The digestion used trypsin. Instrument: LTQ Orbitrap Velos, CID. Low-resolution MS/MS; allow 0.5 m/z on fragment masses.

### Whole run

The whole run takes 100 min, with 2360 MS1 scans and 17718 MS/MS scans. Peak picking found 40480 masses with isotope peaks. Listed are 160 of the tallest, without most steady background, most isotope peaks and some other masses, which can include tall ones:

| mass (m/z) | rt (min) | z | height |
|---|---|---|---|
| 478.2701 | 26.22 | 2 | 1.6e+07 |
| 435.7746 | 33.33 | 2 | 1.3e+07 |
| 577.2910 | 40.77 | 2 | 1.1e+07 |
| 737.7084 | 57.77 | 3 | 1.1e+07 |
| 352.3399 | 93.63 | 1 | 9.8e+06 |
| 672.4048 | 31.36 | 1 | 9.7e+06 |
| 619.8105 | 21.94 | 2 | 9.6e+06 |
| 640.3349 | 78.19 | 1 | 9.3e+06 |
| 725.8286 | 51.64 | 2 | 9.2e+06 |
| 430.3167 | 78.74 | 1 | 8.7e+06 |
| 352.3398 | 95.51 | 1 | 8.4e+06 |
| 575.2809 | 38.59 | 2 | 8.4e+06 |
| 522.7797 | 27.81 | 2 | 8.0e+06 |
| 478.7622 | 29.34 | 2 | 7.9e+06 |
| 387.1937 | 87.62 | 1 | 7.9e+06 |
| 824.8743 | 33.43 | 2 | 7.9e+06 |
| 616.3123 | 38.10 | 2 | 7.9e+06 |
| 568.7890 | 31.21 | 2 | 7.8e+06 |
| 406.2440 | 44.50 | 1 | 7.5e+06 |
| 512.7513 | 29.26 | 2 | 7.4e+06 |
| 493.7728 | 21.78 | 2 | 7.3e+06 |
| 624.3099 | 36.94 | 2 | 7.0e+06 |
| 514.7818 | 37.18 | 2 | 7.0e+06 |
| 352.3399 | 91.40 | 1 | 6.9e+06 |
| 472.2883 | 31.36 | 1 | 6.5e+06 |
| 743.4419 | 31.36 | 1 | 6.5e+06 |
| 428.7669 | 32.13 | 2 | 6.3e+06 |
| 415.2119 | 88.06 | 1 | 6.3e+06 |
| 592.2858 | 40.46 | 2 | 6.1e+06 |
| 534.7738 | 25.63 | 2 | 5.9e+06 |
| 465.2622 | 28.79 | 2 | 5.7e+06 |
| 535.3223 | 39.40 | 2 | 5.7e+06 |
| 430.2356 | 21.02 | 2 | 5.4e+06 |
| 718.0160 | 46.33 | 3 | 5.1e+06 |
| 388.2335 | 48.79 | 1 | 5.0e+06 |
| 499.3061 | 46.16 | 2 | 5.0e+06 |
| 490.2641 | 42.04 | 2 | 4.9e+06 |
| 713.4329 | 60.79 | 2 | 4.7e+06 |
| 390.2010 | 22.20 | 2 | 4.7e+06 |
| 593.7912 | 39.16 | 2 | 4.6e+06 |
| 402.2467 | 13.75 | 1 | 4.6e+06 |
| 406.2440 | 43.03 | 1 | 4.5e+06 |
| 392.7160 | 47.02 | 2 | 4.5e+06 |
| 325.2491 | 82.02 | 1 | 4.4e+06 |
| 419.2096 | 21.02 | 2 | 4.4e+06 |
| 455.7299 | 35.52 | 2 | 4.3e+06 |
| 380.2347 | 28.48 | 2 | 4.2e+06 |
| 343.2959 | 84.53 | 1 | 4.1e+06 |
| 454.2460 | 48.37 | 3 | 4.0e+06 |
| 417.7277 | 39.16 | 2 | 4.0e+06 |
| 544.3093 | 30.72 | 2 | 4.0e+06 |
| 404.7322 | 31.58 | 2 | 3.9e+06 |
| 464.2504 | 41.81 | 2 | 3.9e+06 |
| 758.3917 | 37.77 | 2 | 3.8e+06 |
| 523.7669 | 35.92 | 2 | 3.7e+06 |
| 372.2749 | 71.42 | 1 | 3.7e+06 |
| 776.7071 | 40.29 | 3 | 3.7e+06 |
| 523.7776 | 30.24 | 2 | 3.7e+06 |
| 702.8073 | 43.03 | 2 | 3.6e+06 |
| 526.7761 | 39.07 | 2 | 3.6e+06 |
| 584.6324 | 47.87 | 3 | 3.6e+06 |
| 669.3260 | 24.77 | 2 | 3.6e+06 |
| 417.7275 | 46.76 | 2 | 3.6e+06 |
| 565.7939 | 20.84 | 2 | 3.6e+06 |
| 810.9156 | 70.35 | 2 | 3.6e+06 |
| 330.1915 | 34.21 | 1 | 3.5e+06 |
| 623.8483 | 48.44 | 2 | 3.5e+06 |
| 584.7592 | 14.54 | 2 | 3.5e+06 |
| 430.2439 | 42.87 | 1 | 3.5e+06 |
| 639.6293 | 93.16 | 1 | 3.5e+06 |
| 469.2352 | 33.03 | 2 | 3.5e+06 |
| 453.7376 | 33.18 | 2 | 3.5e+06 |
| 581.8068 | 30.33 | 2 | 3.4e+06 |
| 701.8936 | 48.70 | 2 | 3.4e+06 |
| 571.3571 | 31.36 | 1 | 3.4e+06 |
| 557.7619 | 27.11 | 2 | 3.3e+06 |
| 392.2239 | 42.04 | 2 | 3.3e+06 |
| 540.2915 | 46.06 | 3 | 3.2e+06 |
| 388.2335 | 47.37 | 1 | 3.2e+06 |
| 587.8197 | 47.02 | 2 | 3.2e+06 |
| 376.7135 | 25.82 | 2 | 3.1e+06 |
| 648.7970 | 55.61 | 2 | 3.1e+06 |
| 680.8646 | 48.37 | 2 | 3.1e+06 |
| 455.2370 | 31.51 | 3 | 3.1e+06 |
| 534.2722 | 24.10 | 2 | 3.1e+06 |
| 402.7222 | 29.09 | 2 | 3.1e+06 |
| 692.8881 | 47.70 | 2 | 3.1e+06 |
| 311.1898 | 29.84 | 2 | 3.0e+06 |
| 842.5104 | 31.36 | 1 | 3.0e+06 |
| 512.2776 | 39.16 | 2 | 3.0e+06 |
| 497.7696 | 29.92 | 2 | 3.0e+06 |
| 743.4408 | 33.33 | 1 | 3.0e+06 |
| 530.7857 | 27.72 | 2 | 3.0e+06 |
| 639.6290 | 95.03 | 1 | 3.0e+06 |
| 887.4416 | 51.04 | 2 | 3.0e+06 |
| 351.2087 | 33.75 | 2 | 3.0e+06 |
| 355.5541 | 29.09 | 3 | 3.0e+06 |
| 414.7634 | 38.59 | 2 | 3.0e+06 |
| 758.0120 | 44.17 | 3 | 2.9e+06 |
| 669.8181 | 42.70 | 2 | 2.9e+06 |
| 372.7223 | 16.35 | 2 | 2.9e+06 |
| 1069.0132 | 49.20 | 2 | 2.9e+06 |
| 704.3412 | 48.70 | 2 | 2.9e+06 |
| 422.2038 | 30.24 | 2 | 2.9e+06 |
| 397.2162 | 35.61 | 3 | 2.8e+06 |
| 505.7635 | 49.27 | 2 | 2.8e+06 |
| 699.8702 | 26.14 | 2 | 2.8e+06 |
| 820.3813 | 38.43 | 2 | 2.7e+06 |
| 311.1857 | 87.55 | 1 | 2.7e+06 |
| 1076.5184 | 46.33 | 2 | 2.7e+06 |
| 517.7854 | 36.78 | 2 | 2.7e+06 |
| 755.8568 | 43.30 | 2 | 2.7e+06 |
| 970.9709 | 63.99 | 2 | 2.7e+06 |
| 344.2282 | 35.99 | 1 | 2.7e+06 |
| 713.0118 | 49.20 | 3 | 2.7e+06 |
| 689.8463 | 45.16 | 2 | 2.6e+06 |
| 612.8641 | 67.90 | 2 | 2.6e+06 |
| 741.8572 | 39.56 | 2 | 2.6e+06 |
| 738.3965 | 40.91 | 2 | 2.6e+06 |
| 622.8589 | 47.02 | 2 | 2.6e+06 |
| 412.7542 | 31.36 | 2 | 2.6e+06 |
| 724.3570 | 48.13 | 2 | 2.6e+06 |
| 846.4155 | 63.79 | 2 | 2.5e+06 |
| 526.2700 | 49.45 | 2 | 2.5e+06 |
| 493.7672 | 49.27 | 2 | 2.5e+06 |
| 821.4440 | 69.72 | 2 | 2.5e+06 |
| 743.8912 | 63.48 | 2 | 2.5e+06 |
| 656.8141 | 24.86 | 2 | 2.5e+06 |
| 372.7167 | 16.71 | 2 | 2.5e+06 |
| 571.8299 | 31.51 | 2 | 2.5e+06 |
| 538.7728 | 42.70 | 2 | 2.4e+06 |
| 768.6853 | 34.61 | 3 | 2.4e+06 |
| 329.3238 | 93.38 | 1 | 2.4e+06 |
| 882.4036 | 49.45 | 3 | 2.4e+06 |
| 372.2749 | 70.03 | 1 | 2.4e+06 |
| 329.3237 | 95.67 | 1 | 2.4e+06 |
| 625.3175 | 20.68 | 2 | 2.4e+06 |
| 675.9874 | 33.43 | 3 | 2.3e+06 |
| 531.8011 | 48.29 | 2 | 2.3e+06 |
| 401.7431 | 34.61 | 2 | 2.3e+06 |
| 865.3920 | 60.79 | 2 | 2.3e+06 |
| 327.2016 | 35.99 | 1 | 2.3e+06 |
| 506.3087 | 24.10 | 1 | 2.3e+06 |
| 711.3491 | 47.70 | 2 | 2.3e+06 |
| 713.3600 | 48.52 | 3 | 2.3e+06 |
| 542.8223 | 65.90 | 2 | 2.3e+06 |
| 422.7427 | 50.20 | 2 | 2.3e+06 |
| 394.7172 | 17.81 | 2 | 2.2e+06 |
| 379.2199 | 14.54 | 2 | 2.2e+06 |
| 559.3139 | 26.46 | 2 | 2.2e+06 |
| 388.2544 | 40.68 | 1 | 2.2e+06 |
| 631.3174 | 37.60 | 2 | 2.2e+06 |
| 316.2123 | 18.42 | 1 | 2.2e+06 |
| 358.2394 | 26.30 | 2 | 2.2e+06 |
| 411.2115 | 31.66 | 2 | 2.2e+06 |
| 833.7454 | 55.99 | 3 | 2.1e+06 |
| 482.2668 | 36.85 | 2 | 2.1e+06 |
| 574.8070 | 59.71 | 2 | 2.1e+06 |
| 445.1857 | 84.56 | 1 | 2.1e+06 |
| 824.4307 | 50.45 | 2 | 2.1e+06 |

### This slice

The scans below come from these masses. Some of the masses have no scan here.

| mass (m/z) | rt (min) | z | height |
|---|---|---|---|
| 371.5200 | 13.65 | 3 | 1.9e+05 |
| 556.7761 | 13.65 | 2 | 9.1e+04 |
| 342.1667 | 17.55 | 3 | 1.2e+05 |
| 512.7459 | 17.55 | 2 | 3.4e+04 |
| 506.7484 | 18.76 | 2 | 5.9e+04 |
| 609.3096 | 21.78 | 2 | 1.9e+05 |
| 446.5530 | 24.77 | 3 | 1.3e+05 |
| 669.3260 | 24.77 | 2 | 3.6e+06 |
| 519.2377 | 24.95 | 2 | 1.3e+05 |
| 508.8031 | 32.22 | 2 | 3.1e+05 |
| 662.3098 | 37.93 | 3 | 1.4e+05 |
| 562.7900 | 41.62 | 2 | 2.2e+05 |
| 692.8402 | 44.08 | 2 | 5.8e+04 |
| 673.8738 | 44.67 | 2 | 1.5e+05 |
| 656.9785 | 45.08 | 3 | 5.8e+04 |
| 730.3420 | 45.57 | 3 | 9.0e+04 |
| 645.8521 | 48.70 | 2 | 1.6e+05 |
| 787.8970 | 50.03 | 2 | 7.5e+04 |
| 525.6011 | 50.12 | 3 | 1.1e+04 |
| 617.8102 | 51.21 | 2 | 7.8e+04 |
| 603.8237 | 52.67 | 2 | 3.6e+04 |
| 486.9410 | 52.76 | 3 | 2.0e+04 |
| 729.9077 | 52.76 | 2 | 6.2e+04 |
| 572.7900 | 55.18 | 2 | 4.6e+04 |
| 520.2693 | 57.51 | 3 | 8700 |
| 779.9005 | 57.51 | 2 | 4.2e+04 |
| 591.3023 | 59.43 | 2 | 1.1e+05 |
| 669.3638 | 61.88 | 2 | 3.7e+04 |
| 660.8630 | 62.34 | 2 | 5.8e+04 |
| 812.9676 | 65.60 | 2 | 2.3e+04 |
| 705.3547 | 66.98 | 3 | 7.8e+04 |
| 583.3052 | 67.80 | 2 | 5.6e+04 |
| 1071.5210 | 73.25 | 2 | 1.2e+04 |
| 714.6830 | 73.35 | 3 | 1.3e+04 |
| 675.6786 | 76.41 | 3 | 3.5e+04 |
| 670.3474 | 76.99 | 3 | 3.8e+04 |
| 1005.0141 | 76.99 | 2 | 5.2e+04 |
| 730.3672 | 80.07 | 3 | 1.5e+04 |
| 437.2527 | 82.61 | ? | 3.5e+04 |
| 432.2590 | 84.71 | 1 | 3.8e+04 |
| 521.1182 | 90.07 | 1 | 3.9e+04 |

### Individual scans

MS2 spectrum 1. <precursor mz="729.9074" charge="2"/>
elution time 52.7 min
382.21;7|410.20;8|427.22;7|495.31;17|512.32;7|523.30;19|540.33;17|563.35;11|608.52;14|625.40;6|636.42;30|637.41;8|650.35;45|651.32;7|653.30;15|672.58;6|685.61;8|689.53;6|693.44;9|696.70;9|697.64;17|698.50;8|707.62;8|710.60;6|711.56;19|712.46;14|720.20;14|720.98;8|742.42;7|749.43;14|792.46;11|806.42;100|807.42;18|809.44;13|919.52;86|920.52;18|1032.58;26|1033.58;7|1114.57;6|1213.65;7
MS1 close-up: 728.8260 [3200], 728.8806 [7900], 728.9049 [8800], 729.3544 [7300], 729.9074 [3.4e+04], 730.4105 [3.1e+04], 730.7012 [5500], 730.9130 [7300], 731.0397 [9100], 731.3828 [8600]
Suggested sequence: LGANAILGVSMATAVA [fairly high]
Annotation: 806.42 y9 | 919.52 y10 | 650.35 y7 | 636.42 b7-NH3 | 1032.58 y11 | 523.30 b6-NH3 | 807.42 y9 13C | 920.52 y10 13C | 540.33 b6 | 653.30 b7 | 749.43 y8 | 809.44 b9 | 563.35 y6 | 792.46 b9-NH3 | 693.44 b8-NH3 | 410.20 b5-NH3 | 637.41 b7-NH3 13C | 512.32 a6 | 651.32 y7 13C | 1033.58 y11 13C | 427.22 b5 | 710.60 b8 | 625.40 a7

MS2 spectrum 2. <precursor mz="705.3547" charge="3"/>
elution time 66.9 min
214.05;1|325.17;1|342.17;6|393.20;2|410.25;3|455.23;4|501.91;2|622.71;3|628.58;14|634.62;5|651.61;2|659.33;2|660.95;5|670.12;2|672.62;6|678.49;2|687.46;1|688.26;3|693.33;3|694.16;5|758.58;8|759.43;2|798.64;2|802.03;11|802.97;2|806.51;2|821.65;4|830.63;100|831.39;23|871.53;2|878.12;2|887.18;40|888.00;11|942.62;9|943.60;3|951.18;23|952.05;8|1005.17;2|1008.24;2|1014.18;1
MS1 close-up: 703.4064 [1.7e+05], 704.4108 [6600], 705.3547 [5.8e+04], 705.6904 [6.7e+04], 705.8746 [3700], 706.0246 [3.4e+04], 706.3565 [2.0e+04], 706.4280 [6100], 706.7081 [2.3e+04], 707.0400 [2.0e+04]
Suggested sequence: VNQIGSLTETLDAIEM(+15.99)AHR [high]
Annotation: 830.63 y15^2 | 887.18 y16^2 | 951.18 y17^2 | 628.58 y17-H2O^3 | 802.03 y14^2 | 758.58 y13^2 | 342.17 b3 | 634.62 y17^3 | 455.23 b4 | 1008.24 y18^2 | 878.12 y16-H2O^2

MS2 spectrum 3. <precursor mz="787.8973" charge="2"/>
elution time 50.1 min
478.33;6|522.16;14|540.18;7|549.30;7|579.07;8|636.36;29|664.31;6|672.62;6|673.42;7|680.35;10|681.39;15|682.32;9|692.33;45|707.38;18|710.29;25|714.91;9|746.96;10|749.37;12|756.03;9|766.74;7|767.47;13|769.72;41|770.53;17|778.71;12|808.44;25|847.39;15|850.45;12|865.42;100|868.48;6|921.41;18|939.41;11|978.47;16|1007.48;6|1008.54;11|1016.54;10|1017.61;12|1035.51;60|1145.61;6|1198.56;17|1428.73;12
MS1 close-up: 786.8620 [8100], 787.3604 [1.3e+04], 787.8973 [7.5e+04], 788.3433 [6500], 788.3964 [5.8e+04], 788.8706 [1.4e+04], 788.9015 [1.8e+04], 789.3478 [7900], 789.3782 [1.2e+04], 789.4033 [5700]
Suggested sequence: GATFYGIGTASAM(+15.99)IAK [high]
Annotation: 865.42 y9 | 1035.51 y11 | 692.33 b7-H2O | 636.36 y6 | 808.44 y8 | 710.29 b7 | 921.41 b10-H2O | 707.38 y7 | 1198.56 y12 | 978.47 y10 | 847.39 y9-H2O | 522.16 b5-H2O | 767.47 b8 | 850.45 b9-H2O | 1017.61 y11-H2O | 1428.73 b15 or y14-H2O | 749.37 b8-H2O | 778.71 p-H2O^2 | 1008.54 b11-H2O | 939.41 b10 | 540.18 b5 | 549.30 y5 | 673.42 y13^2 | 868.48 b9 | 478.33 y4 | 664.31 y13-H2O^2

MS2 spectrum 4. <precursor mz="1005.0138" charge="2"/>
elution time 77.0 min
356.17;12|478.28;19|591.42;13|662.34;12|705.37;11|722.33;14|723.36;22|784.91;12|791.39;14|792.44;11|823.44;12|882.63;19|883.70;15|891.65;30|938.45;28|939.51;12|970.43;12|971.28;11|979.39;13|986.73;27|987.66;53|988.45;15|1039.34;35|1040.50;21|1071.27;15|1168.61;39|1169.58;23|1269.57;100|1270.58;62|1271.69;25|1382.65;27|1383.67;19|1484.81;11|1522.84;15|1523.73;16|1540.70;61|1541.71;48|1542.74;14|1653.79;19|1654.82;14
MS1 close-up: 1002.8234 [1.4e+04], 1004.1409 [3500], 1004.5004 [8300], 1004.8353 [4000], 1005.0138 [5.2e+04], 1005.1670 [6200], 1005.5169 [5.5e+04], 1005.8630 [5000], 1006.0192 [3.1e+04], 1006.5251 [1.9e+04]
Suggested sequence: LNQIGTLTETFEAIEMAK [high]
Annotation: 1269.57 y11 | 1270.58 y11 13C | 1540.70 y14 | 1541.71 y14 13C | 1168.61 y10 | 1039.34 y9 | 891.65 y16^2 | 938.45 y8 | 1382.65 y12 | 1169.58 y10 13C | 723.36 b7-NH3 | 1040.50 y9 13C | 1653.79 y15 | 882.63 y16-H2O^2 | 1383.67 y12 13C | 478.28 y4 | 1523.73 y14-NH3 | 791.39 y7 | 1654.82 y15 13C | 722.33 b7-H2O | 591.42 y5 | 970.43 b9 | 662.34 y6 | 939.51 y8 13C | 823.44 b8-H2O | 356.17 b3

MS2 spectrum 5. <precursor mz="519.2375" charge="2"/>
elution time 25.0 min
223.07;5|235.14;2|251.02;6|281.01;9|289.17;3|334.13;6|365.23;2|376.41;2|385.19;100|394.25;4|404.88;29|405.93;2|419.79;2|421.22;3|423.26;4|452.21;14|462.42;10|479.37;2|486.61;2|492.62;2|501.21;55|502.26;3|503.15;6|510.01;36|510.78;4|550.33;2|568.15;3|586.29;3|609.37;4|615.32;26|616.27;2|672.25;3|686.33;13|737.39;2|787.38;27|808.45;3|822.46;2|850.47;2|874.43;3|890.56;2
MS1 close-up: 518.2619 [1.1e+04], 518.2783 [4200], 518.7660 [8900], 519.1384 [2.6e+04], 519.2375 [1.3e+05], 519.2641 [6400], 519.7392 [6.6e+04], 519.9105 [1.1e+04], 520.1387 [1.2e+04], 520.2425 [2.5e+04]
Suggested sequence: YSTAYYNR [high]
Annotation: 385.19 y6-H2O^2 | 510.01 p-H2O^2 | 787.38 y6 | 615.32 y4 | 452.21 y3 | 686.33 y5 | 251.02 b2 | 334.13 b3-H2O | 223.07 a2 | 423.26 b4 | 394.25 y6^2 | 586.29 b5 | 289.17 y2 | 874.43 y7 | 616.27 y4 13C

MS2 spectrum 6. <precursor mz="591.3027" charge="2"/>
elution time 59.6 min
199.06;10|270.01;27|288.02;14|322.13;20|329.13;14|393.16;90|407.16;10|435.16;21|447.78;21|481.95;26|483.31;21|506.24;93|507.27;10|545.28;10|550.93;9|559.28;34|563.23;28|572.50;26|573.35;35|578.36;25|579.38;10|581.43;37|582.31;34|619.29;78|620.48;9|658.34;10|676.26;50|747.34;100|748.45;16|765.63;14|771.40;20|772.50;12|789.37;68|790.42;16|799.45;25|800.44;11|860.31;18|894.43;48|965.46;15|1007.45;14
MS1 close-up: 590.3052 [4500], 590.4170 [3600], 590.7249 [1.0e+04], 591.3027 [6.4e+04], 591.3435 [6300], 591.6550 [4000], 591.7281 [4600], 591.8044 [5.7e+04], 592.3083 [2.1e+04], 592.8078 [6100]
Suggested sequence: DTAFQILAM(+15.99)R [high]
Annotation: 747.34 y6 | 506.24 y4 | 393.16 y3 | 619.29 y5 | 789.37 b7 | 676.26 b6 | 894.43 y7 | 563.23 b5 | 270.01 b3-H2O | 483.31 y8^2 | 435.16 b4 | 447.78 y7^2 | 322.13 y2 | 771.40 b7-H2O | 860.31 b8 | 748.45 y6 13C | 790.42 b7 13C | 965.46 y8 | 1007.45 b9 | 288.02 b3 | 772.50 b7-H2O 13C | 199.06 b2-H2O | 658.34 b6-H2O | 407.16 a4 | 507.27 y4 13C | 545.28 b5-H2O | 620.48 y5 13C

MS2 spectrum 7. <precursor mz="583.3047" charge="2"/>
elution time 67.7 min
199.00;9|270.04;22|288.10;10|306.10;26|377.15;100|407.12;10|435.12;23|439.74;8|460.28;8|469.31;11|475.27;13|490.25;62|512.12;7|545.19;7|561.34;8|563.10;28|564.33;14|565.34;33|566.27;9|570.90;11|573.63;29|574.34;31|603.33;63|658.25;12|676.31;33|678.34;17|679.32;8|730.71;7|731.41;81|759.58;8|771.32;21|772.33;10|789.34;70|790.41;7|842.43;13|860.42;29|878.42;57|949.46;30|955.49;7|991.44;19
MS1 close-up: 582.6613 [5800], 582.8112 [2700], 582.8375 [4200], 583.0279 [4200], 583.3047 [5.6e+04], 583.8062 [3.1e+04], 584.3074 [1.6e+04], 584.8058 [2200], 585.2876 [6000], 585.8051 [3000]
Relative to scan 6, the neutral mass is about 16.00 Da lighter. Recurring here: scan 6's b3, b4, b5, b6, b7 and b8. Moved by the same mass: scan 6's b9 to 991.44, y2 to 306.10, y3 to 377.15, y4 to 490.25, y5 to 603.33.
Suggested sequence: DTAFQILAMR [high]
Annotation: 377.15 y3 | 731.41 y6 | 789.34 b7 | 603.33 y5 | 490.25 y4 | 878.42 y7 | 676.31 b6 | 574.34 p-H2O^2 | 949.46 y8 | 860.42 b8 | 563.10 b5 | 306.10 y2 | 435.12 b4 | 270.04 b3-H2O | 771.32 b7-H2O | 991.44 b9 | 475.27 y8^2 | 842.43 b8-H2O | 658.25 b6-H2O | 288.10 b3 | 407.12 a4 | 199.00 b2-H2O | 439.74 y7^2 | 790.41 b7 13C | 545.19 b5-H2O

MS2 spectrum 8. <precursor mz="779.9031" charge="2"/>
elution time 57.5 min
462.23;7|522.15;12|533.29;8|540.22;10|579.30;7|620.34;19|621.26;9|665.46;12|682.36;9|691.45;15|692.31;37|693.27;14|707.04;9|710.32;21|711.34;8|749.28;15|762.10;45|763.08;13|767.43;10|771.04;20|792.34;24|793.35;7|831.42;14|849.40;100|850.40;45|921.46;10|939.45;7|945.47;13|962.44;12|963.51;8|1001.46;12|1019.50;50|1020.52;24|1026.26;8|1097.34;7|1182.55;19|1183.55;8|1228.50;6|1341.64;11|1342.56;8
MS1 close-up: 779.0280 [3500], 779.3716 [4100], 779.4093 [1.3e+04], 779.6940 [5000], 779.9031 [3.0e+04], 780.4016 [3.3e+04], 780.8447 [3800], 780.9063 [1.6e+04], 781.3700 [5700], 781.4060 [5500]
Relative to scan 3, this peptide measures about 15.99 Da lighter. Recurring here: that scan's b5, b7, b8 and b10. Moved by the same mass: that scan's y4 to 462.23, y5 to 533.29, y6 to 620.34, y7 to 691.45, y8 to 792.34.
Suggested sequence: GATFYGIGTASAMIAK [high]
Annotation: 849.40 y9 | 1019.50 y11 | 850.40 y9 13C | 692.31 b7-H2O | 792.34 y8 | 1020.52 y11 13C | 710.32 b7 | 771.04 p-H2O^2 | 1182.55 y12 | 620.34 y6 | 691.45 y7 | 749.28 b8-H2O | 693.27 b7-H2O 13C | 831.42 y9-H2O | 945.47 y10-NH3 | 522.15 b5-H2O | 1001.46 y11-H2O | 665.46 y13^2 | 962.44 y10 | 1341.64 b14 | 921.46 b10-H2O | 767.43 b8 | 540.22 b5 | 707.04 y14-H2O^2 | 682.36 a7 | 621.26 y6 13C | 1183.55 y12 13C | 963.51 y10 13C | 711.34 b7 13C | 533.29 y5 | 1342.56 b14 13C | 939.45 b10 | 793.35 y8 13C | 1097.34 b12 | 462.23 y4 | 579.30 b6-H2O | 1228.50 b13

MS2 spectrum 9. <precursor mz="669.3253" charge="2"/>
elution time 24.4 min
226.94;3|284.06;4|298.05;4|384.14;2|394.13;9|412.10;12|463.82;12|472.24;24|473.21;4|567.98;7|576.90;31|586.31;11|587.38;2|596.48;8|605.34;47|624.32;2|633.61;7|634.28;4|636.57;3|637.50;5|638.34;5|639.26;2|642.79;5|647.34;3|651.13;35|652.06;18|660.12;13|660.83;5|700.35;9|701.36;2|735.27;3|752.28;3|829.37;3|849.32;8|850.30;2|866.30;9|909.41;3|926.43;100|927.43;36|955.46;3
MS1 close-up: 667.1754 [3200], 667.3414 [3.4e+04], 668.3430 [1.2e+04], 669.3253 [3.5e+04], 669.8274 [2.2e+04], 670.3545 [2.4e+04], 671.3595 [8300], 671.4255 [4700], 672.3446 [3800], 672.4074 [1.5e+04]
Suggested sequence: AGGPEPENNPSLR [high]
Annotation: 926.43 y8 | 605.34 y11^2 | 927.43 y8 13C | 576.90 y10^2 | 472.24 y4 | 660.12 p-H2O^2 | 463.82 y8^2 | 412.10 b5 | 586.31 y5 | 866.30 b9 | 394.13 b5-H2O | 700.35 y6 | 596.48 y11-H2O^2 | 849.32 b9-NH3 | 638.34 b7 | 473.21 y4 13C | 752.28 b8 | 735.27 b8-NH3 | 829.37 y7 | 909.41 y8-NH3 | 639.26 b7 13C | 850.30 b9-NH3 13C | 701.36 y6 13C | 587.38 y5 13C | 384.14 a5

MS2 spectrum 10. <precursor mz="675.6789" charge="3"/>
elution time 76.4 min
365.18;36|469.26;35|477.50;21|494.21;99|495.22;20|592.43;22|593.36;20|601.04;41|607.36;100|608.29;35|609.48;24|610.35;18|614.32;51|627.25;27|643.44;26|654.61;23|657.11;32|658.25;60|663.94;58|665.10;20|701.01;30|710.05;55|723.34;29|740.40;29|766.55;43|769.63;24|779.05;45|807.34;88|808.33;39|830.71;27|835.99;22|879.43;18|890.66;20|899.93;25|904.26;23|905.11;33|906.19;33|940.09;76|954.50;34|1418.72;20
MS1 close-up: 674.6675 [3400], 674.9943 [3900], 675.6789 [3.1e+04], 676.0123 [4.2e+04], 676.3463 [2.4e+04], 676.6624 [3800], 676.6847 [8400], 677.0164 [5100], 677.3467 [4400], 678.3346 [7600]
Relative to scan 4, this peptide measures about 16.00 Da heavier. Moved by the same mass, divided by the ion's charge: scan 4's y4 to 494.21, y5 to 607.36, y7 to 807.34, y8 to 954.50, y16^2 to 899.93.
Suggested sequence: LNQIGTLTETFEAIEM(+15.99)AK [high]
Annotation: 607.36 y5 | 494.21 y4 | 807.34 y7 | 940.09 b17^2 | 710.05 b13^2 | 779.05 y14^2 | 766.55 b14^2 | 601.04 b11-H2O^2 | 808.33 y7 13C | 365.18 y3 | 469.26 b4 | 608.29 y5 13C | 954.50 y8 | 701.01 b13-H2O^2 | 740.40 b7 | 723.34 b7-NH3 | 627.25 b6 | 830.71 b15^2 | 643.44 y11^2 | 899.93 y16^2 | 904.26 b16^2 | 495.22 y4 13C | 890.66 y16-H2O^2 | 1418.72 b13

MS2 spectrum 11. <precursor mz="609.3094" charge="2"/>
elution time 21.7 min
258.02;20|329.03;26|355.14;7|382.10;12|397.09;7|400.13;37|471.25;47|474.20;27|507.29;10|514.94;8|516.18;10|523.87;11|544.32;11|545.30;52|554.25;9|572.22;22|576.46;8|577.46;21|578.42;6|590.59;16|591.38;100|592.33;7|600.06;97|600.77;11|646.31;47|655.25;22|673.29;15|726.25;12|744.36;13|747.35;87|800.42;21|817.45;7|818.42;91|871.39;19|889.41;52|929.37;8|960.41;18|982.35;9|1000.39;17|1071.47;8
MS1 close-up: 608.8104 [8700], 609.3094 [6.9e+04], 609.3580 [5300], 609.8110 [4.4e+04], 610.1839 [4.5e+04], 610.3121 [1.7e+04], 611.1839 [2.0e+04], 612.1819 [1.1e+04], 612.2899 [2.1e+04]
Suggested sequence: DAAAAATTANAAAK [high]
Annotation: 600.06 p-H2O^2 | 818.42 y9 | 747.35 y8 | 545.30 y6 | 889.41 y10 | 471.25 b6 | 646.31 y7 | 400.13 b5 | 474.20 y5 | 329.03 b4 | 572.22 b7 | 655.25 b8-H2O | 800.42 y9-H2O | 258.02 b3 | 871.39 y10-H2O | 960.41 y11 | 1000.39 b12 | 673.29 b8 | 744.36 b9 | 726.25 b9-H2O | 382.10 b5-H2O | 516.18 y12^2 | 507.29 y12-H2O^2 | 554.25 b7-H2O | 982.35 b12-H2O | 1071.47 b13 | 929.37 b11

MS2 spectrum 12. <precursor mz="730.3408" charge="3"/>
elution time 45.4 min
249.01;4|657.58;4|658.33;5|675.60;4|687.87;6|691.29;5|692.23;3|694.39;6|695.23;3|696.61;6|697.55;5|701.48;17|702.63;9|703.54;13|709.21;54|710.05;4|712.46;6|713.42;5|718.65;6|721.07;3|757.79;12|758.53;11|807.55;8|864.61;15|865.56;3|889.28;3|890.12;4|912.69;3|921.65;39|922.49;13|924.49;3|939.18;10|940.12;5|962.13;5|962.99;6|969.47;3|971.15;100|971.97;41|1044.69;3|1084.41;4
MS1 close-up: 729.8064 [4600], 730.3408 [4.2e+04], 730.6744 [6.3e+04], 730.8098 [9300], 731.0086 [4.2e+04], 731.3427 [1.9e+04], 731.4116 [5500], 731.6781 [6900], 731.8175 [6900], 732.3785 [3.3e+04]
Suggested sequence: TM(+15.99)VNNVLSM(+15.99)DKDDVATFEK [high]
Annotation: 971.15 y17^2 | 921.65 y16^2 | 701.48 y12^2 | 864.61 y15^2 | 757.79 y13^2 | 807.55 y14^2 | 694.39 y6 | 249.01 b2 | 1044.69 y18^2 | 695.23 y6 13C | 924.49 y8

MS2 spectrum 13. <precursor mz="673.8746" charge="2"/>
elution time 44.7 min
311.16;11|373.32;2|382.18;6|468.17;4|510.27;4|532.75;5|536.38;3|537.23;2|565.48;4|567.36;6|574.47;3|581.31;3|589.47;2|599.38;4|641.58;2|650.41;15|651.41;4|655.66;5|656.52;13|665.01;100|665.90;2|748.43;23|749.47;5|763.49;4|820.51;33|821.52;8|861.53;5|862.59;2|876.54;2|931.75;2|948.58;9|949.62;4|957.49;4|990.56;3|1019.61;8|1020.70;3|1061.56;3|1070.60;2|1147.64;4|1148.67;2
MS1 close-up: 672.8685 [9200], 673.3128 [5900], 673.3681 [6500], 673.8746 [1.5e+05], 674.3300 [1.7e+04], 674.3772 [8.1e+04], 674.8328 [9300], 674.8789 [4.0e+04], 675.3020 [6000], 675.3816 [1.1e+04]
Suggested sequence: QAQAQGINYLLK [high]
Annotation: 665.01 p-H2O^2 | 820.51 y7 | 650.41 y5 | 311.16 b3-NH3 | 948.58 y8 | 1019.61 y9 | 821.52 y7 13C | 567.36 b6-NH3 | 382.18 b4-NH3 | 763.49 y6 | 1147.64 y10 | 957.49 b9-NH3 | 949.62 y8 13C | 651.41 y5 13C | 510.27 b5-NH3 | 574.47 y10^2 | 536.38 y4 | 1020.70 y9 13C | 1148.67 y10 13C | 1070.60 b10-NH3 | 373.32 y3

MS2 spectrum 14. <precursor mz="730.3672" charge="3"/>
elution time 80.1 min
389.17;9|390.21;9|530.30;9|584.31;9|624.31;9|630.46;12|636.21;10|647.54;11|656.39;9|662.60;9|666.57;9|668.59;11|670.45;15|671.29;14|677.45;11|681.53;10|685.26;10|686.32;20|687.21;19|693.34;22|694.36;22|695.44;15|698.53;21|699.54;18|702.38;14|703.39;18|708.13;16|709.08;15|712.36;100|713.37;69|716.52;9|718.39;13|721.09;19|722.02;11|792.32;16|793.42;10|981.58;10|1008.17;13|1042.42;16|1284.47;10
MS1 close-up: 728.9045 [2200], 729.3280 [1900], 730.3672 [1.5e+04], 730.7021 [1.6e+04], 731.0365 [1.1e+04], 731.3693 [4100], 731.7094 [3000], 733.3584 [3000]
Suggested sequence: IDLVDDEELLELVEM(+15.99)EIR [fairly high]
Annotation: 693.34 y5 | 792.32 y6 | 1042.42 b9 | 1008.17 b17^2 | 793.42 y6 13C | 1284.47 b11

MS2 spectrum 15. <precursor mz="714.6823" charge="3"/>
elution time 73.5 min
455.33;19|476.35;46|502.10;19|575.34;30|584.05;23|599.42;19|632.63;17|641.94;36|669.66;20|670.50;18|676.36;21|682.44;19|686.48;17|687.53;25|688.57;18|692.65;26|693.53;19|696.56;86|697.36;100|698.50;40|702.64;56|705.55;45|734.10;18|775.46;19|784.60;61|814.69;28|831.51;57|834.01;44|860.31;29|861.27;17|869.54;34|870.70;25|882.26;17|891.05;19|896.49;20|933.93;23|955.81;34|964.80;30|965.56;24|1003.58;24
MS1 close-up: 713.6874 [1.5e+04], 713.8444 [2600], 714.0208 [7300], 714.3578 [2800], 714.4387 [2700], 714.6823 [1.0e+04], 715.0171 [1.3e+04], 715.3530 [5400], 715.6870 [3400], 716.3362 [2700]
Suggested sequence: VDFGSGIALETSDQFVAETR [fairly high]
Annotation: 784.60 b15^2 | 476.35 y4 | 834.01 b16^2 | 641.94 y11^2 | 869.54 b17^2 | 575.34 y5 | 964.80 y18^2 | 860.31 b9 or b17-H2O^2 | 933.93 b18^2 | 676.36 b7 | 775.46 b15-H2O^2 | 891.05 y17^2 | 734.10 y13^2

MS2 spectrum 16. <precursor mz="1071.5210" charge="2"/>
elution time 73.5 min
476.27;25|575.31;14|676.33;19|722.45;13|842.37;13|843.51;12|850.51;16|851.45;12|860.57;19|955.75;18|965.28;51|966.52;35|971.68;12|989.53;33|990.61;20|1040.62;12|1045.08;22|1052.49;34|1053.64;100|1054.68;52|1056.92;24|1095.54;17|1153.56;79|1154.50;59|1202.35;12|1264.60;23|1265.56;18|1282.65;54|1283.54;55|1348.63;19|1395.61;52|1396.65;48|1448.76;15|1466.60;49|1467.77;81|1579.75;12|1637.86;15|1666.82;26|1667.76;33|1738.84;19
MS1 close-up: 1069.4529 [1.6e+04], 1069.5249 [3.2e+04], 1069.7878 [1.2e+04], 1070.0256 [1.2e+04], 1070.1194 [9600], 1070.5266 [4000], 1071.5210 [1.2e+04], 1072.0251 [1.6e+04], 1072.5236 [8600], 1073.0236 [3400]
Same neutral mass as scan 15, in a different charge state and at about the same time. Shared peaks include that scan's b7, y4 and y5.
Suggested sequence: VDFGSGIALETSDQFVAETR [high]
Annotation: 1153.56 y10 | 1154.50 y10 13C | 1282.65 y11 | 1395.61 y12 | 1466.60 y13 | 1396.65 y12 13C | 1052.49 y9 | 989.53 b10 | 1667.76 b16 13C | 1666.82 b16 | 476.27 y4 | 1264.60 y11-H2O or a13 | 990.61 b10 13C | 860.57 b9 | 676.33 b7 | 850.51 y7 | 1448.76 y13-H2O | 575.31 y5 | 842.37 b9-H2O | 722.45 y6 | 1579.75 y14

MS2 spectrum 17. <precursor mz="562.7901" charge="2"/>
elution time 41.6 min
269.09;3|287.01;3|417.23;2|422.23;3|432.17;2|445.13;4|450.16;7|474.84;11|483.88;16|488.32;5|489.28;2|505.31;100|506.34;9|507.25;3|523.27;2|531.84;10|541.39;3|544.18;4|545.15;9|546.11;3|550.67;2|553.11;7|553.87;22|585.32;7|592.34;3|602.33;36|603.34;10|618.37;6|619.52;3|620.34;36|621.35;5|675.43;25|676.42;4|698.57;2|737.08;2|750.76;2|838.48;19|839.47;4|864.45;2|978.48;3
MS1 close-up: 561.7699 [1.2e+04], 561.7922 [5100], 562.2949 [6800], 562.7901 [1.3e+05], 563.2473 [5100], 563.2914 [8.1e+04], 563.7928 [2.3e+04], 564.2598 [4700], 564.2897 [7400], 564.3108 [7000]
Suggested sequence: GTQYGIPFNK [high]
Annotation: 505.31 y4 | 620.34 b6 | 602.33 b6-H2O | 675.43 y6 | 553.87 p-H2O^2 | 838.48 y7 | 483.88 y8^2 | 506.34 y4 13C | 450.16 b4 | 618.37 y5 | 621.35 b6 13C | 488.32 y4-NH3 | 839.47 y7 13C | 676.42 y6 13C | 592.34 a6 | 507.25 b5 | 619.52 y5 13C | 978.48 b9 | 269.09 b3-H2O | 287.01 b3 | 422.23 a4 | 432.17 b4-H2O | 864.45 b8

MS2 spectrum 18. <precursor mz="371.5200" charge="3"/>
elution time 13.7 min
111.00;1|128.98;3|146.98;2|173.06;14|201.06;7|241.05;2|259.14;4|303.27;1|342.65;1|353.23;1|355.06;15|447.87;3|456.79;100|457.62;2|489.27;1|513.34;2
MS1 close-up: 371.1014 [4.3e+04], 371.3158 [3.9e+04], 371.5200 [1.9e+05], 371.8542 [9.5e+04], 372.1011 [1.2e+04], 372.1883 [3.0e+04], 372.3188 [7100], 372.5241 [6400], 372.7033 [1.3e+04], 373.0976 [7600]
Suggested sequence: SLGSHAAGEAGR [fairly high]
Annotation: 456.79 y10^2 | 173.06 a2 | 201.06 b2 | 447.87 y10-H2O^2

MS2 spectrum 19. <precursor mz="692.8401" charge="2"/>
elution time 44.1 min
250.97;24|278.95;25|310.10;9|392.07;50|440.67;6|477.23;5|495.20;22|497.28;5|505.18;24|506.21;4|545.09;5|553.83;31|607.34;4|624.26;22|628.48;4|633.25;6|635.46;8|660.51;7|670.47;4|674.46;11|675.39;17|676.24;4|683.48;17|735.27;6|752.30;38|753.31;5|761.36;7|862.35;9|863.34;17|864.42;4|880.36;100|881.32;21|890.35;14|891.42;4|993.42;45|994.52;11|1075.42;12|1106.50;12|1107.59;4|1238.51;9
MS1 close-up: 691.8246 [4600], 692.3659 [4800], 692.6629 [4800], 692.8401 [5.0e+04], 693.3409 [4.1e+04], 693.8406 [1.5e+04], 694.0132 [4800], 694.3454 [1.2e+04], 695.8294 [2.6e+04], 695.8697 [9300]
Suggested sequence: DYLIQQEGQYK [high]
Annotation: 880.36 y7 | 392.07 b3 | 993.42 y8 | 752.30 y6 | 553.83 y9^2 | 278.95 b2 | 505.18 b4 | 250.97 a2 | 624.26 y5 | 495.20 y4 | 881.32 y7 13C | 863.34 y7-NH3 | 890.35 b7 | 1075.42 b9 | 1106.50 y9 | 994.52 y8 13C | 1238.51 b10 | 862.35 y7-H2O or a7 | 310.10 y2 | 635.46 y10^2 | 761.36 b6 | 633.25 b5 | 440.67 y7^2 | 735.27 y6-NH3 | 753.31 y6 13C | 497.28 y8^2 | 607.34 y5-NH3 | 891.42 b7 13C | 506.21 b4 13C | 864.42 y7-NH3 13C | 1107.59 y9 13C

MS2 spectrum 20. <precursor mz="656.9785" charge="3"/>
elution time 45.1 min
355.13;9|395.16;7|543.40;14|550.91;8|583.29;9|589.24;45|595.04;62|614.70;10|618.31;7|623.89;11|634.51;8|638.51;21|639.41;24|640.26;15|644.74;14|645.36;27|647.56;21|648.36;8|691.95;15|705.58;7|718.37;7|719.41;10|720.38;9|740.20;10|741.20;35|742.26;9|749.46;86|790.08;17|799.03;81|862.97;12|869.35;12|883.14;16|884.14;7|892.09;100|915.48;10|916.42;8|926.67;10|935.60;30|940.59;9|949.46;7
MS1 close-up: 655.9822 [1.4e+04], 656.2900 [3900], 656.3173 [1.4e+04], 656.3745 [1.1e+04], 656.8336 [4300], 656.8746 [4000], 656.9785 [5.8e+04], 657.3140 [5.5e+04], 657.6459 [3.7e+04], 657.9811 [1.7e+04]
Suggested sequence: VSWVDDKGNVQTNMGYR [high]
Annotation: 892.09 y15^2 | 749.46 y13^2 | 799.03 y14^2 | 595.04 y15^3 | 741.20 y6 | 935.60 y16^2 | 691.95 y12^2 | 869.35 y7 | 614.70 b11^2 | 355.13 b3-H2O | 742.26 y6 13C | 550.91 b10^2 | 634.51 y11^2 | 395.16 y3

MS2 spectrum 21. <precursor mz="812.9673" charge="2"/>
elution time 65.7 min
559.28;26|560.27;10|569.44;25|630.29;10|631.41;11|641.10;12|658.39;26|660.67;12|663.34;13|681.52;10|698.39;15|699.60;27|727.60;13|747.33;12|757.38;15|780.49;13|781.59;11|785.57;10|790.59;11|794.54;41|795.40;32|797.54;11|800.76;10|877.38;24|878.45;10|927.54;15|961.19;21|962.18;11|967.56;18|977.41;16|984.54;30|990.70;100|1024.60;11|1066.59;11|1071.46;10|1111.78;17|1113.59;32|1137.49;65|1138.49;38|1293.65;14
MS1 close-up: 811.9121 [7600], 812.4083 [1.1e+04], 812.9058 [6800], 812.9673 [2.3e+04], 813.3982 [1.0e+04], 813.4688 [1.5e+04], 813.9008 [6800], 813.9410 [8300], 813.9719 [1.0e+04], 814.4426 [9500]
Suggested sequence: ILEGVEGIGVVNLGQK [high]
Annotation: 1113.59 y11 | 984.54 y10 | 658.39 y6 | 559.28 y5 | 967.56 b10 | 698.39 b7 | 927.54 y9 | 757.38 y7 | 1293.65 b13 | 1066.59 b11 | 560.27 y5 13C

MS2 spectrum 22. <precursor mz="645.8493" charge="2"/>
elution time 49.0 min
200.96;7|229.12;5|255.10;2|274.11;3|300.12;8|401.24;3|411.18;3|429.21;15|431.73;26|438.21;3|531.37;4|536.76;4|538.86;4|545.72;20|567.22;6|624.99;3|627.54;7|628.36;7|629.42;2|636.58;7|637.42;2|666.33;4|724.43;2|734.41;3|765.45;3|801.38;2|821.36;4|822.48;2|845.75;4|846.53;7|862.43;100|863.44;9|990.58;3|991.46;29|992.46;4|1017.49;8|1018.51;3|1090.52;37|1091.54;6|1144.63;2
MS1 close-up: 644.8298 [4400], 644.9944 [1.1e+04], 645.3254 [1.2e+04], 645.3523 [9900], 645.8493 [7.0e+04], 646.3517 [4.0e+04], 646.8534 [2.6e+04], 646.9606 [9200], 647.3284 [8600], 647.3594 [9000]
Suggested sequence: SIVEPVVESGFK [high]
Annotation: 862.43 y8 | 1090.52 y10 | 991.46 y9 | 431.73 y8^2 | 545.72 y10^2 | 429.21 b4 | 863.44 y8 13C | 300.12 b3 | 200.96 b2 | 567.22 y5 | 1091.54 y10 13C | 666.33 y6 | 992.46 y9 13C | 401.24 a4 | 411.18 b4-H2O | 438.21 y4 | 765.45 y7 | 724.43 b7 | 1144.63 b11

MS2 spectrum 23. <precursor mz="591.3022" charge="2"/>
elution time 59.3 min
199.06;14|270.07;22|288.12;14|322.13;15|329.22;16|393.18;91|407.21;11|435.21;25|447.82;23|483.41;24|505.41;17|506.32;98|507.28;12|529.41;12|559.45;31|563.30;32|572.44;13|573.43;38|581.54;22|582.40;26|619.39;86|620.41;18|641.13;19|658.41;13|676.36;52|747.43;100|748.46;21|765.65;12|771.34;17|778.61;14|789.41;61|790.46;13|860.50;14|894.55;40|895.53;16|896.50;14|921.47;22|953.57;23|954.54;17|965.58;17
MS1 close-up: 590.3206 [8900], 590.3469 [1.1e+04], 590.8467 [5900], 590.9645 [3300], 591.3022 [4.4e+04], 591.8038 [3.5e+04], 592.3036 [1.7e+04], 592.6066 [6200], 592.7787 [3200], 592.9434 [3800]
Same precursor as scan 6 and at about the same time. The peaks in common include that scan's y3, y4, y5, y6, y7, y7^2, y8 and y8^2.
Suggested sequence: DTAFQILAM(+15.99)R [high]
Annotation: 747.43 y6 | 506.32 y4 | 393.18 y3 | 619.39 y5 | 789.41 b7 | 676.36 b6 | 894.55 y7 | 563.30 b5 | 582.40 p-H2O^2 | 435.21 b4 | 483.41 y8^2 | 447.82 y7^2 | 270.07 b3-H2O | 748.46 y6 13C | 620.41 y5 13C | 771.34 b7-H2O | 965.58 y8 | 895.53 y7 13C | 322.13 y2 | 860.50 b8 | 199.06 b2-H2O | 288.12 b3 | 658.41 b6-H2O | 790.46 b7 13C | 507.28 y4 13C | 407.21 a4

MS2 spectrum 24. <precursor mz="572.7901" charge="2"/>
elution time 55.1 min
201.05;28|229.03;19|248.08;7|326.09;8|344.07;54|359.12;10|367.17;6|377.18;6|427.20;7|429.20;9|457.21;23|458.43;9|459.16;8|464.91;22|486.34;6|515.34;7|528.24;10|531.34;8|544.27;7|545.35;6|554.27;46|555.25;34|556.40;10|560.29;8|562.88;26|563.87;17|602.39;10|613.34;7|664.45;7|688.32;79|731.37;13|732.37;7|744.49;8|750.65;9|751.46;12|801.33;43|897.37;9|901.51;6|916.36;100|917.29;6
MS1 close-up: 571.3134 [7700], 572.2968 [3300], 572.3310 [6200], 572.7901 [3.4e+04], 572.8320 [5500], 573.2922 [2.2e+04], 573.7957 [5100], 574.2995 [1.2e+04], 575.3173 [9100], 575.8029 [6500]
Suggested sequence: DLDLDPVETK [fairly high]
Annotation: 916.36 y8 | 688.32 y6 | 344.07 b3 | 554.27 b5-H2O | 801.33 y7 | 201.05 a2 | 457.21 b4 | 229.03 b2 | 359.12 y3-H2O | 897.37 b8 | 429.20 a4 | 326.09 b3-H2O | 459.16 y4-NH3 | 544.27 a5 | 248.08 y2 | 515.34 y9^2 | 917.29 y8 13C | 377.18 y3

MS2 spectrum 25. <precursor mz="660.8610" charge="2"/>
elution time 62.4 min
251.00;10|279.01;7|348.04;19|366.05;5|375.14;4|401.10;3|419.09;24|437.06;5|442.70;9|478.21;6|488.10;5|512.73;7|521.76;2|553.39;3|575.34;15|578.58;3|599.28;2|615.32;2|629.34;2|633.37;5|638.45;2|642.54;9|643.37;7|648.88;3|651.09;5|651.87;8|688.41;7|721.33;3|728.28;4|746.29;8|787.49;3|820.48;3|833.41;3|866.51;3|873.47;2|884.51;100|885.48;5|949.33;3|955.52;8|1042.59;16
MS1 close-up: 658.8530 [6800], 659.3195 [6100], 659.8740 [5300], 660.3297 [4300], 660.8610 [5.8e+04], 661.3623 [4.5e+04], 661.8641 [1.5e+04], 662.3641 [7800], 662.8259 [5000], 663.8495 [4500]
Suggested sequence: DYSAPVISLTVR [high]
Annotation: 884.51 y8 | 419.09 b4-H2O | 348.04 b3-H2O | 1042.59 y10 | 575.34 y5 | 251.00 a2 | 442.70 y8^2 | 651.87 p-H2O^2 | 955.52 y9 | 746.29 b7 | 688.41 y6 | 279.01 b2 | 478.21 y9^2 | 437.06 b4 | 633.37 b6 | 885.48 y8 13C | 366.05 b3 | 728.28 b7-H2O | 375.14 y3 | 787.49 y7 | 833.41 b8 | 866.51 y8-H2O | 615.32 b6-H2O | 521.76 y10^2

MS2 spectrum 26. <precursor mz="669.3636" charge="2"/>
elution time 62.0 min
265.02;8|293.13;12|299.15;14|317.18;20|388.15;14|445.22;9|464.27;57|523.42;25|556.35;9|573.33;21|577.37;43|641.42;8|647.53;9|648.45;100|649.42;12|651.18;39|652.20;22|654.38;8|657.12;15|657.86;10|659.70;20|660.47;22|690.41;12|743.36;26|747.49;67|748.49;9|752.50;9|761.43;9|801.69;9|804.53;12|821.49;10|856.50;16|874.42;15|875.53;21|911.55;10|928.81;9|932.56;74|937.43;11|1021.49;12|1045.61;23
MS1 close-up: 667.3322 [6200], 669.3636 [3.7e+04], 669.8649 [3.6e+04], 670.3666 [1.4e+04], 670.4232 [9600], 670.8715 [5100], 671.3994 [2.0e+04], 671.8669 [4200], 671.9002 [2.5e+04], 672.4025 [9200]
Suggested sequence: EYIGQVALFAAR [high]
Annotation: 648.45 y6 | 932.56 y9 | 747.49 y7 | 464.27 y4 | 577.37 y5 | 743.36 b7-H2O | 523.42 y10^2 | 1045.61 y10 | 660.47 p-H2O^2 | 875.53 y8 | 573.33 b5-H2O | 317.18 y3 | 856.50 b8-H2O | 874.42 b8 | 299.15 y3-H2O | 388.15 b3-H2O | 649.42 y6 13C | 293.13 b2 | 690.41 b6 | 1021.49 b9 | 748.49 y7 13C | 445.22 b4-H2O | 761.43 b7 | 265.02 a2

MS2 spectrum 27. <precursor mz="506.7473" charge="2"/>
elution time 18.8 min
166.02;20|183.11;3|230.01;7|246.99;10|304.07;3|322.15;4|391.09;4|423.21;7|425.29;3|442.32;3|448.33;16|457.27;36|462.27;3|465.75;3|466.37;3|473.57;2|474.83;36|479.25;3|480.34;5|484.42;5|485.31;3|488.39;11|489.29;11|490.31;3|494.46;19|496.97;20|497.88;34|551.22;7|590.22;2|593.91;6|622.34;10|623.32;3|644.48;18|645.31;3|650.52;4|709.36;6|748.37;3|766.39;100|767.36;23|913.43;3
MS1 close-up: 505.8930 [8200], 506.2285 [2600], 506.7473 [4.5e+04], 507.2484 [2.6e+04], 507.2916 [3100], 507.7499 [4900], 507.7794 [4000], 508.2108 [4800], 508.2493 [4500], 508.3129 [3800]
Suggested sequence: VM(+15.99)GSAQTFR [high]
Annotation: 766.39 y7 | 457.27 y8^2 | 497.88 p-H2O^2 | 767.36 y7 13C | 448.33 y8-H2O^2 | 246.99 b2 | 622.34 y5 | 423.21 y3 | 551.22 y4 | 230.01 b2-NH3 | 709.36 y6 | 322.15 y2 | 391.09 b4 | 748.37 y7-H2O | 913.43 y8 | 304.07 b3 | 462.27 b5 | 623.32 y5 13C | 590.22 b6

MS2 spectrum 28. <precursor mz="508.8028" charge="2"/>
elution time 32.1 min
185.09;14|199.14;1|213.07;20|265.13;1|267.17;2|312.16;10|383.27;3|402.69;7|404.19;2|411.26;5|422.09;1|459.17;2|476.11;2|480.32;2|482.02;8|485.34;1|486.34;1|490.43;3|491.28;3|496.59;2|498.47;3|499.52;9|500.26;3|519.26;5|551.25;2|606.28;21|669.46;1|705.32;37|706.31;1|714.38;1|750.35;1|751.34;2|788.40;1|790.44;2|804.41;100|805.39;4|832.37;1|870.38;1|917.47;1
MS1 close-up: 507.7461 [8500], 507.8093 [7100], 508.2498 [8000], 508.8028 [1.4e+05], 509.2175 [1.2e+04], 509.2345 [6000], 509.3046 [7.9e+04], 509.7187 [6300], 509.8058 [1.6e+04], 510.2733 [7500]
Suggested sequence: VIVVSDSVAK [high]
Annotation: 804.41 y8 | 705.32 y7 | 606.28 y6 | 213.07 b2 | 185.09 a2 | 312.16 b3 | 499.52 p-H2O^2 | 402.69 y8^2 | 411.26 b4 | 519.26 y5 | 805.39 y8 13C | 498.47 b5 | 383.27 a4 | 404.19 y4 | 706.31 y7 13C

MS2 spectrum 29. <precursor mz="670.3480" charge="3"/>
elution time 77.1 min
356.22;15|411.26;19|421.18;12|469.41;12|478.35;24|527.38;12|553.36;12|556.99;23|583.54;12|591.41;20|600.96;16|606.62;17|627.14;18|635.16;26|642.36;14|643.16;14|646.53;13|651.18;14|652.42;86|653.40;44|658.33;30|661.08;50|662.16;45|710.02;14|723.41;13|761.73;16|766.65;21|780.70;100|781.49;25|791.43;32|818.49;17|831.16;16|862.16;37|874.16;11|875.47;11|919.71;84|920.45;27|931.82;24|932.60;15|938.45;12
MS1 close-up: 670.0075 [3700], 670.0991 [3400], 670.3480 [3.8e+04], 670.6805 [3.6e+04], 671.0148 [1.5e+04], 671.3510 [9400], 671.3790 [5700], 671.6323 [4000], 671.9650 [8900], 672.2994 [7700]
The same neutral mass as scan 4, at another charge and at about the same time. Recurring here: scan 4's b3, y4, y5, y7 and y8.
Suggested sequence: LNQIGTLTETFEAIEMAK [high]
Annotation: 791.43 y7 | 920.45 y8-H2O | 478.35 y4 | 766.65 b14^2 | 591.41 y5 | 600.96 b11-H2O^2 | 831.16 b15^2 | 356.22 b3 | 710.02 b13^2 | 723.41 b7-NH3 | 527.38 b10-H2O^2 | 469.41 b4 | 938.45 y8

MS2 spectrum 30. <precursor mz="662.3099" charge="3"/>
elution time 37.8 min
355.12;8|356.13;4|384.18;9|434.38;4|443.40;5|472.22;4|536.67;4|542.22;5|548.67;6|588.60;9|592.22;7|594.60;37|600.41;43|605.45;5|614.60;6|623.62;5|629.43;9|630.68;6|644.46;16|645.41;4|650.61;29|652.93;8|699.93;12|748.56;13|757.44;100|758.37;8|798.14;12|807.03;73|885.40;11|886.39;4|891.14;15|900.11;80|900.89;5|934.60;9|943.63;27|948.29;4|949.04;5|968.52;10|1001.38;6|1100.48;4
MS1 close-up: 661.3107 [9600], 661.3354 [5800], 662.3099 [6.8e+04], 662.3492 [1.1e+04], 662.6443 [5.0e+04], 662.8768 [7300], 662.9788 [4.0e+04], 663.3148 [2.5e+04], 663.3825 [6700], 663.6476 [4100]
Compared with scan 20, this peptide measures about 15.99 Da heavier. Moved by the same mass, divided by the ion's charge: that scan's y7 to 885.40, y12^2 to 699.93, y14^2 to 807.03, y15^2 to 900.11, y15^3 to 600.41.
Suggested sequence: VSWVDDKGNVQTNM(+15.99)GYR [high]
Annotation: 757.44 y6 or y13^2 | 900.11 y15^2 | 807.03 y14^2 | 600.41 y15^3 | 943.63 y16^2 | 891.14 y15-H2O^2 | 748.56 y13-H2O^2 | 798.14 y14-H2O^2 | 699.93 y12^2 | 885.40 y7 | 934.60 y16-H2O^2 | 629.43 y16^3 | 355.12 b3-H2O | 1001.38 b9 | 542.22 y4 | 443.40 y7^2 | 472.22 b4 | 1100.48 b10 | 886.39 y7 13C

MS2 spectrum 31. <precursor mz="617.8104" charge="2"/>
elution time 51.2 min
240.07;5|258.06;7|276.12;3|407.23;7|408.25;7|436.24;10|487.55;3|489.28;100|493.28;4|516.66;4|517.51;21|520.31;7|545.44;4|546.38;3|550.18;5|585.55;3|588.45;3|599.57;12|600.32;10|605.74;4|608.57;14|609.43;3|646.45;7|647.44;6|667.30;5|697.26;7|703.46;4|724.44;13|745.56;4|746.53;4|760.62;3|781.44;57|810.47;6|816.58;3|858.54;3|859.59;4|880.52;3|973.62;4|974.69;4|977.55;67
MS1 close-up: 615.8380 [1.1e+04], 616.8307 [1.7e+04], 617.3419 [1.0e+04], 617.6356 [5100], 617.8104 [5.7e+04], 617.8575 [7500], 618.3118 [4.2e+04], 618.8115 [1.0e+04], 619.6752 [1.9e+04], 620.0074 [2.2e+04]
Suggested sequence: not identified

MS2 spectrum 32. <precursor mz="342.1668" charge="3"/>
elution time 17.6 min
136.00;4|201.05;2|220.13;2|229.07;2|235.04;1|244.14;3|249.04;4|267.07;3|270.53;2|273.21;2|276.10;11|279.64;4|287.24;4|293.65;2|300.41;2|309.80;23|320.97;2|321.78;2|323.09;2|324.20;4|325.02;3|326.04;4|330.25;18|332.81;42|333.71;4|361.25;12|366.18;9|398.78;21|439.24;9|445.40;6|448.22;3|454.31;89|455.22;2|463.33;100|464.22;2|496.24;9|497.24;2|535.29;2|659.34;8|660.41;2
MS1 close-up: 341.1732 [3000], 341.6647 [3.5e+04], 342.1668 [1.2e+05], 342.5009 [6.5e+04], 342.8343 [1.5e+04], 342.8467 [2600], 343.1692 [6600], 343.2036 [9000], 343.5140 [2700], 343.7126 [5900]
Suggested sequence: VEHYGYTR [high]
Annotation: 463.33 y7^2 | 454.31 y7-H2O^2 | 398.78 y6^2 | 330.25 y5^2 | 276.10 y2 | 496.24 y4 | 366.18 b3 | 439.24 y3 | 659.34 y5 | 136.00 imm(Y) | 201.05 a2 | 497.24 y4 13C | 660.41 y5 13C

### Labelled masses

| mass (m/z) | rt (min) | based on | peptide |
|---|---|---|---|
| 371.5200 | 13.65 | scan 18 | SLGSHAAGEAGR |
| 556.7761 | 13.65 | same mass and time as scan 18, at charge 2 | SLGSHAAGEAGR |
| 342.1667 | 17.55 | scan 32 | VEHYGYTR |
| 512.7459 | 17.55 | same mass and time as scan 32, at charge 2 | VEHYGYTR |
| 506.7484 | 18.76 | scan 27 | VM(+15.99)GSAQTFR |
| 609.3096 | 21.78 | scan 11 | DAAAAATTANAAAK |
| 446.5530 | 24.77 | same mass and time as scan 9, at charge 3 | AGGPEPENNPSLR |
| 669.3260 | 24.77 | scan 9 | AGGPEPENNPSLR |
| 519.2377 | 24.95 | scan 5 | YSTAYYNR |
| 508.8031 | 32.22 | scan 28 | VIVVSDSVAK |
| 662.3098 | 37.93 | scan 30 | VSWVDDKGNVQTNM(+15.99)GYR |
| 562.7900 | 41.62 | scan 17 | GTQYGIPFNK |
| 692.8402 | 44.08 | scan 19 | DYLIQQEGQYK |
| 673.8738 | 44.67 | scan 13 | QAQAQGINYLLK |
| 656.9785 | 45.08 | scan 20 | VSWVDDKGNVQTNMGYR |
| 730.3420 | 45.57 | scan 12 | TM(+15.99)VNNVLSM(+15.99)DKDDVATFEK |
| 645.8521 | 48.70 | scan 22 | SIVEPVVESGFK |
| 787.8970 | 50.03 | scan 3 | GATFYGIGTASAM(+15.99)IAK |
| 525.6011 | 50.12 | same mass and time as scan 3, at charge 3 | GATFYGIGTASAM(+15.99)IAK |
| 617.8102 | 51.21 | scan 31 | unlabelled |
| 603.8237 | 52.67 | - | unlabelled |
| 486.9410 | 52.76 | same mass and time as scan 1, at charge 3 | LGANAILGVSMATAVA |
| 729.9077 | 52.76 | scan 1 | LGANAILGVSMATAVA |
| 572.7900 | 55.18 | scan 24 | DLDLDPVETK |
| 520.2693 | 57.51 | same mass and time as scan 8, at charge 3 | GATFYGIGTASAMIAK |
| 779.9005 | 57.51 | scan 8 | GATFYGIGTASAMIAK |
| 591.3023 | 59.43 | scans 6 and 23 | DTAFQILAM(+15.99)R |
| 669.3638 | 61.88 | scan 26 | EYIGQVALFAAR |
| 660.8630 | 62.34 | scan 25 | DYSAPVISLTVR |
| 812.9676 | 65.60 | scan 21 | ILEGVEGIGVVNLGQK |
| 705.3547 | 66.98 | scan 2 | VNQIGSLTETLDAIEM(+15.99)AHR |
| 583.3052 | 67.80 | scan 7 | DTAFQILAMR |
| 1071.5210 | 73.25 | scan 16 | VDFGSGIALETSDQFVAETR |
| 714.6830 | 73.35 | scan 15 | VDFGSGIALETSDQFVAETR |
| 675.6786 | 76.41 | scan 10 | LNQIGTLTETFEAIEM(+15.99)AK |
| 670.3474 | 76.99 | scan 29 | LNQIGTLTETFEAIEMAK |
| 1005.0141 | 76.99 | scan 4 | LNQIGTLTETFEAIEMAK |
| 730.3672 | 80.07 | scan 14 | IDLVDDEELLELVEM(+15.99)EIR |
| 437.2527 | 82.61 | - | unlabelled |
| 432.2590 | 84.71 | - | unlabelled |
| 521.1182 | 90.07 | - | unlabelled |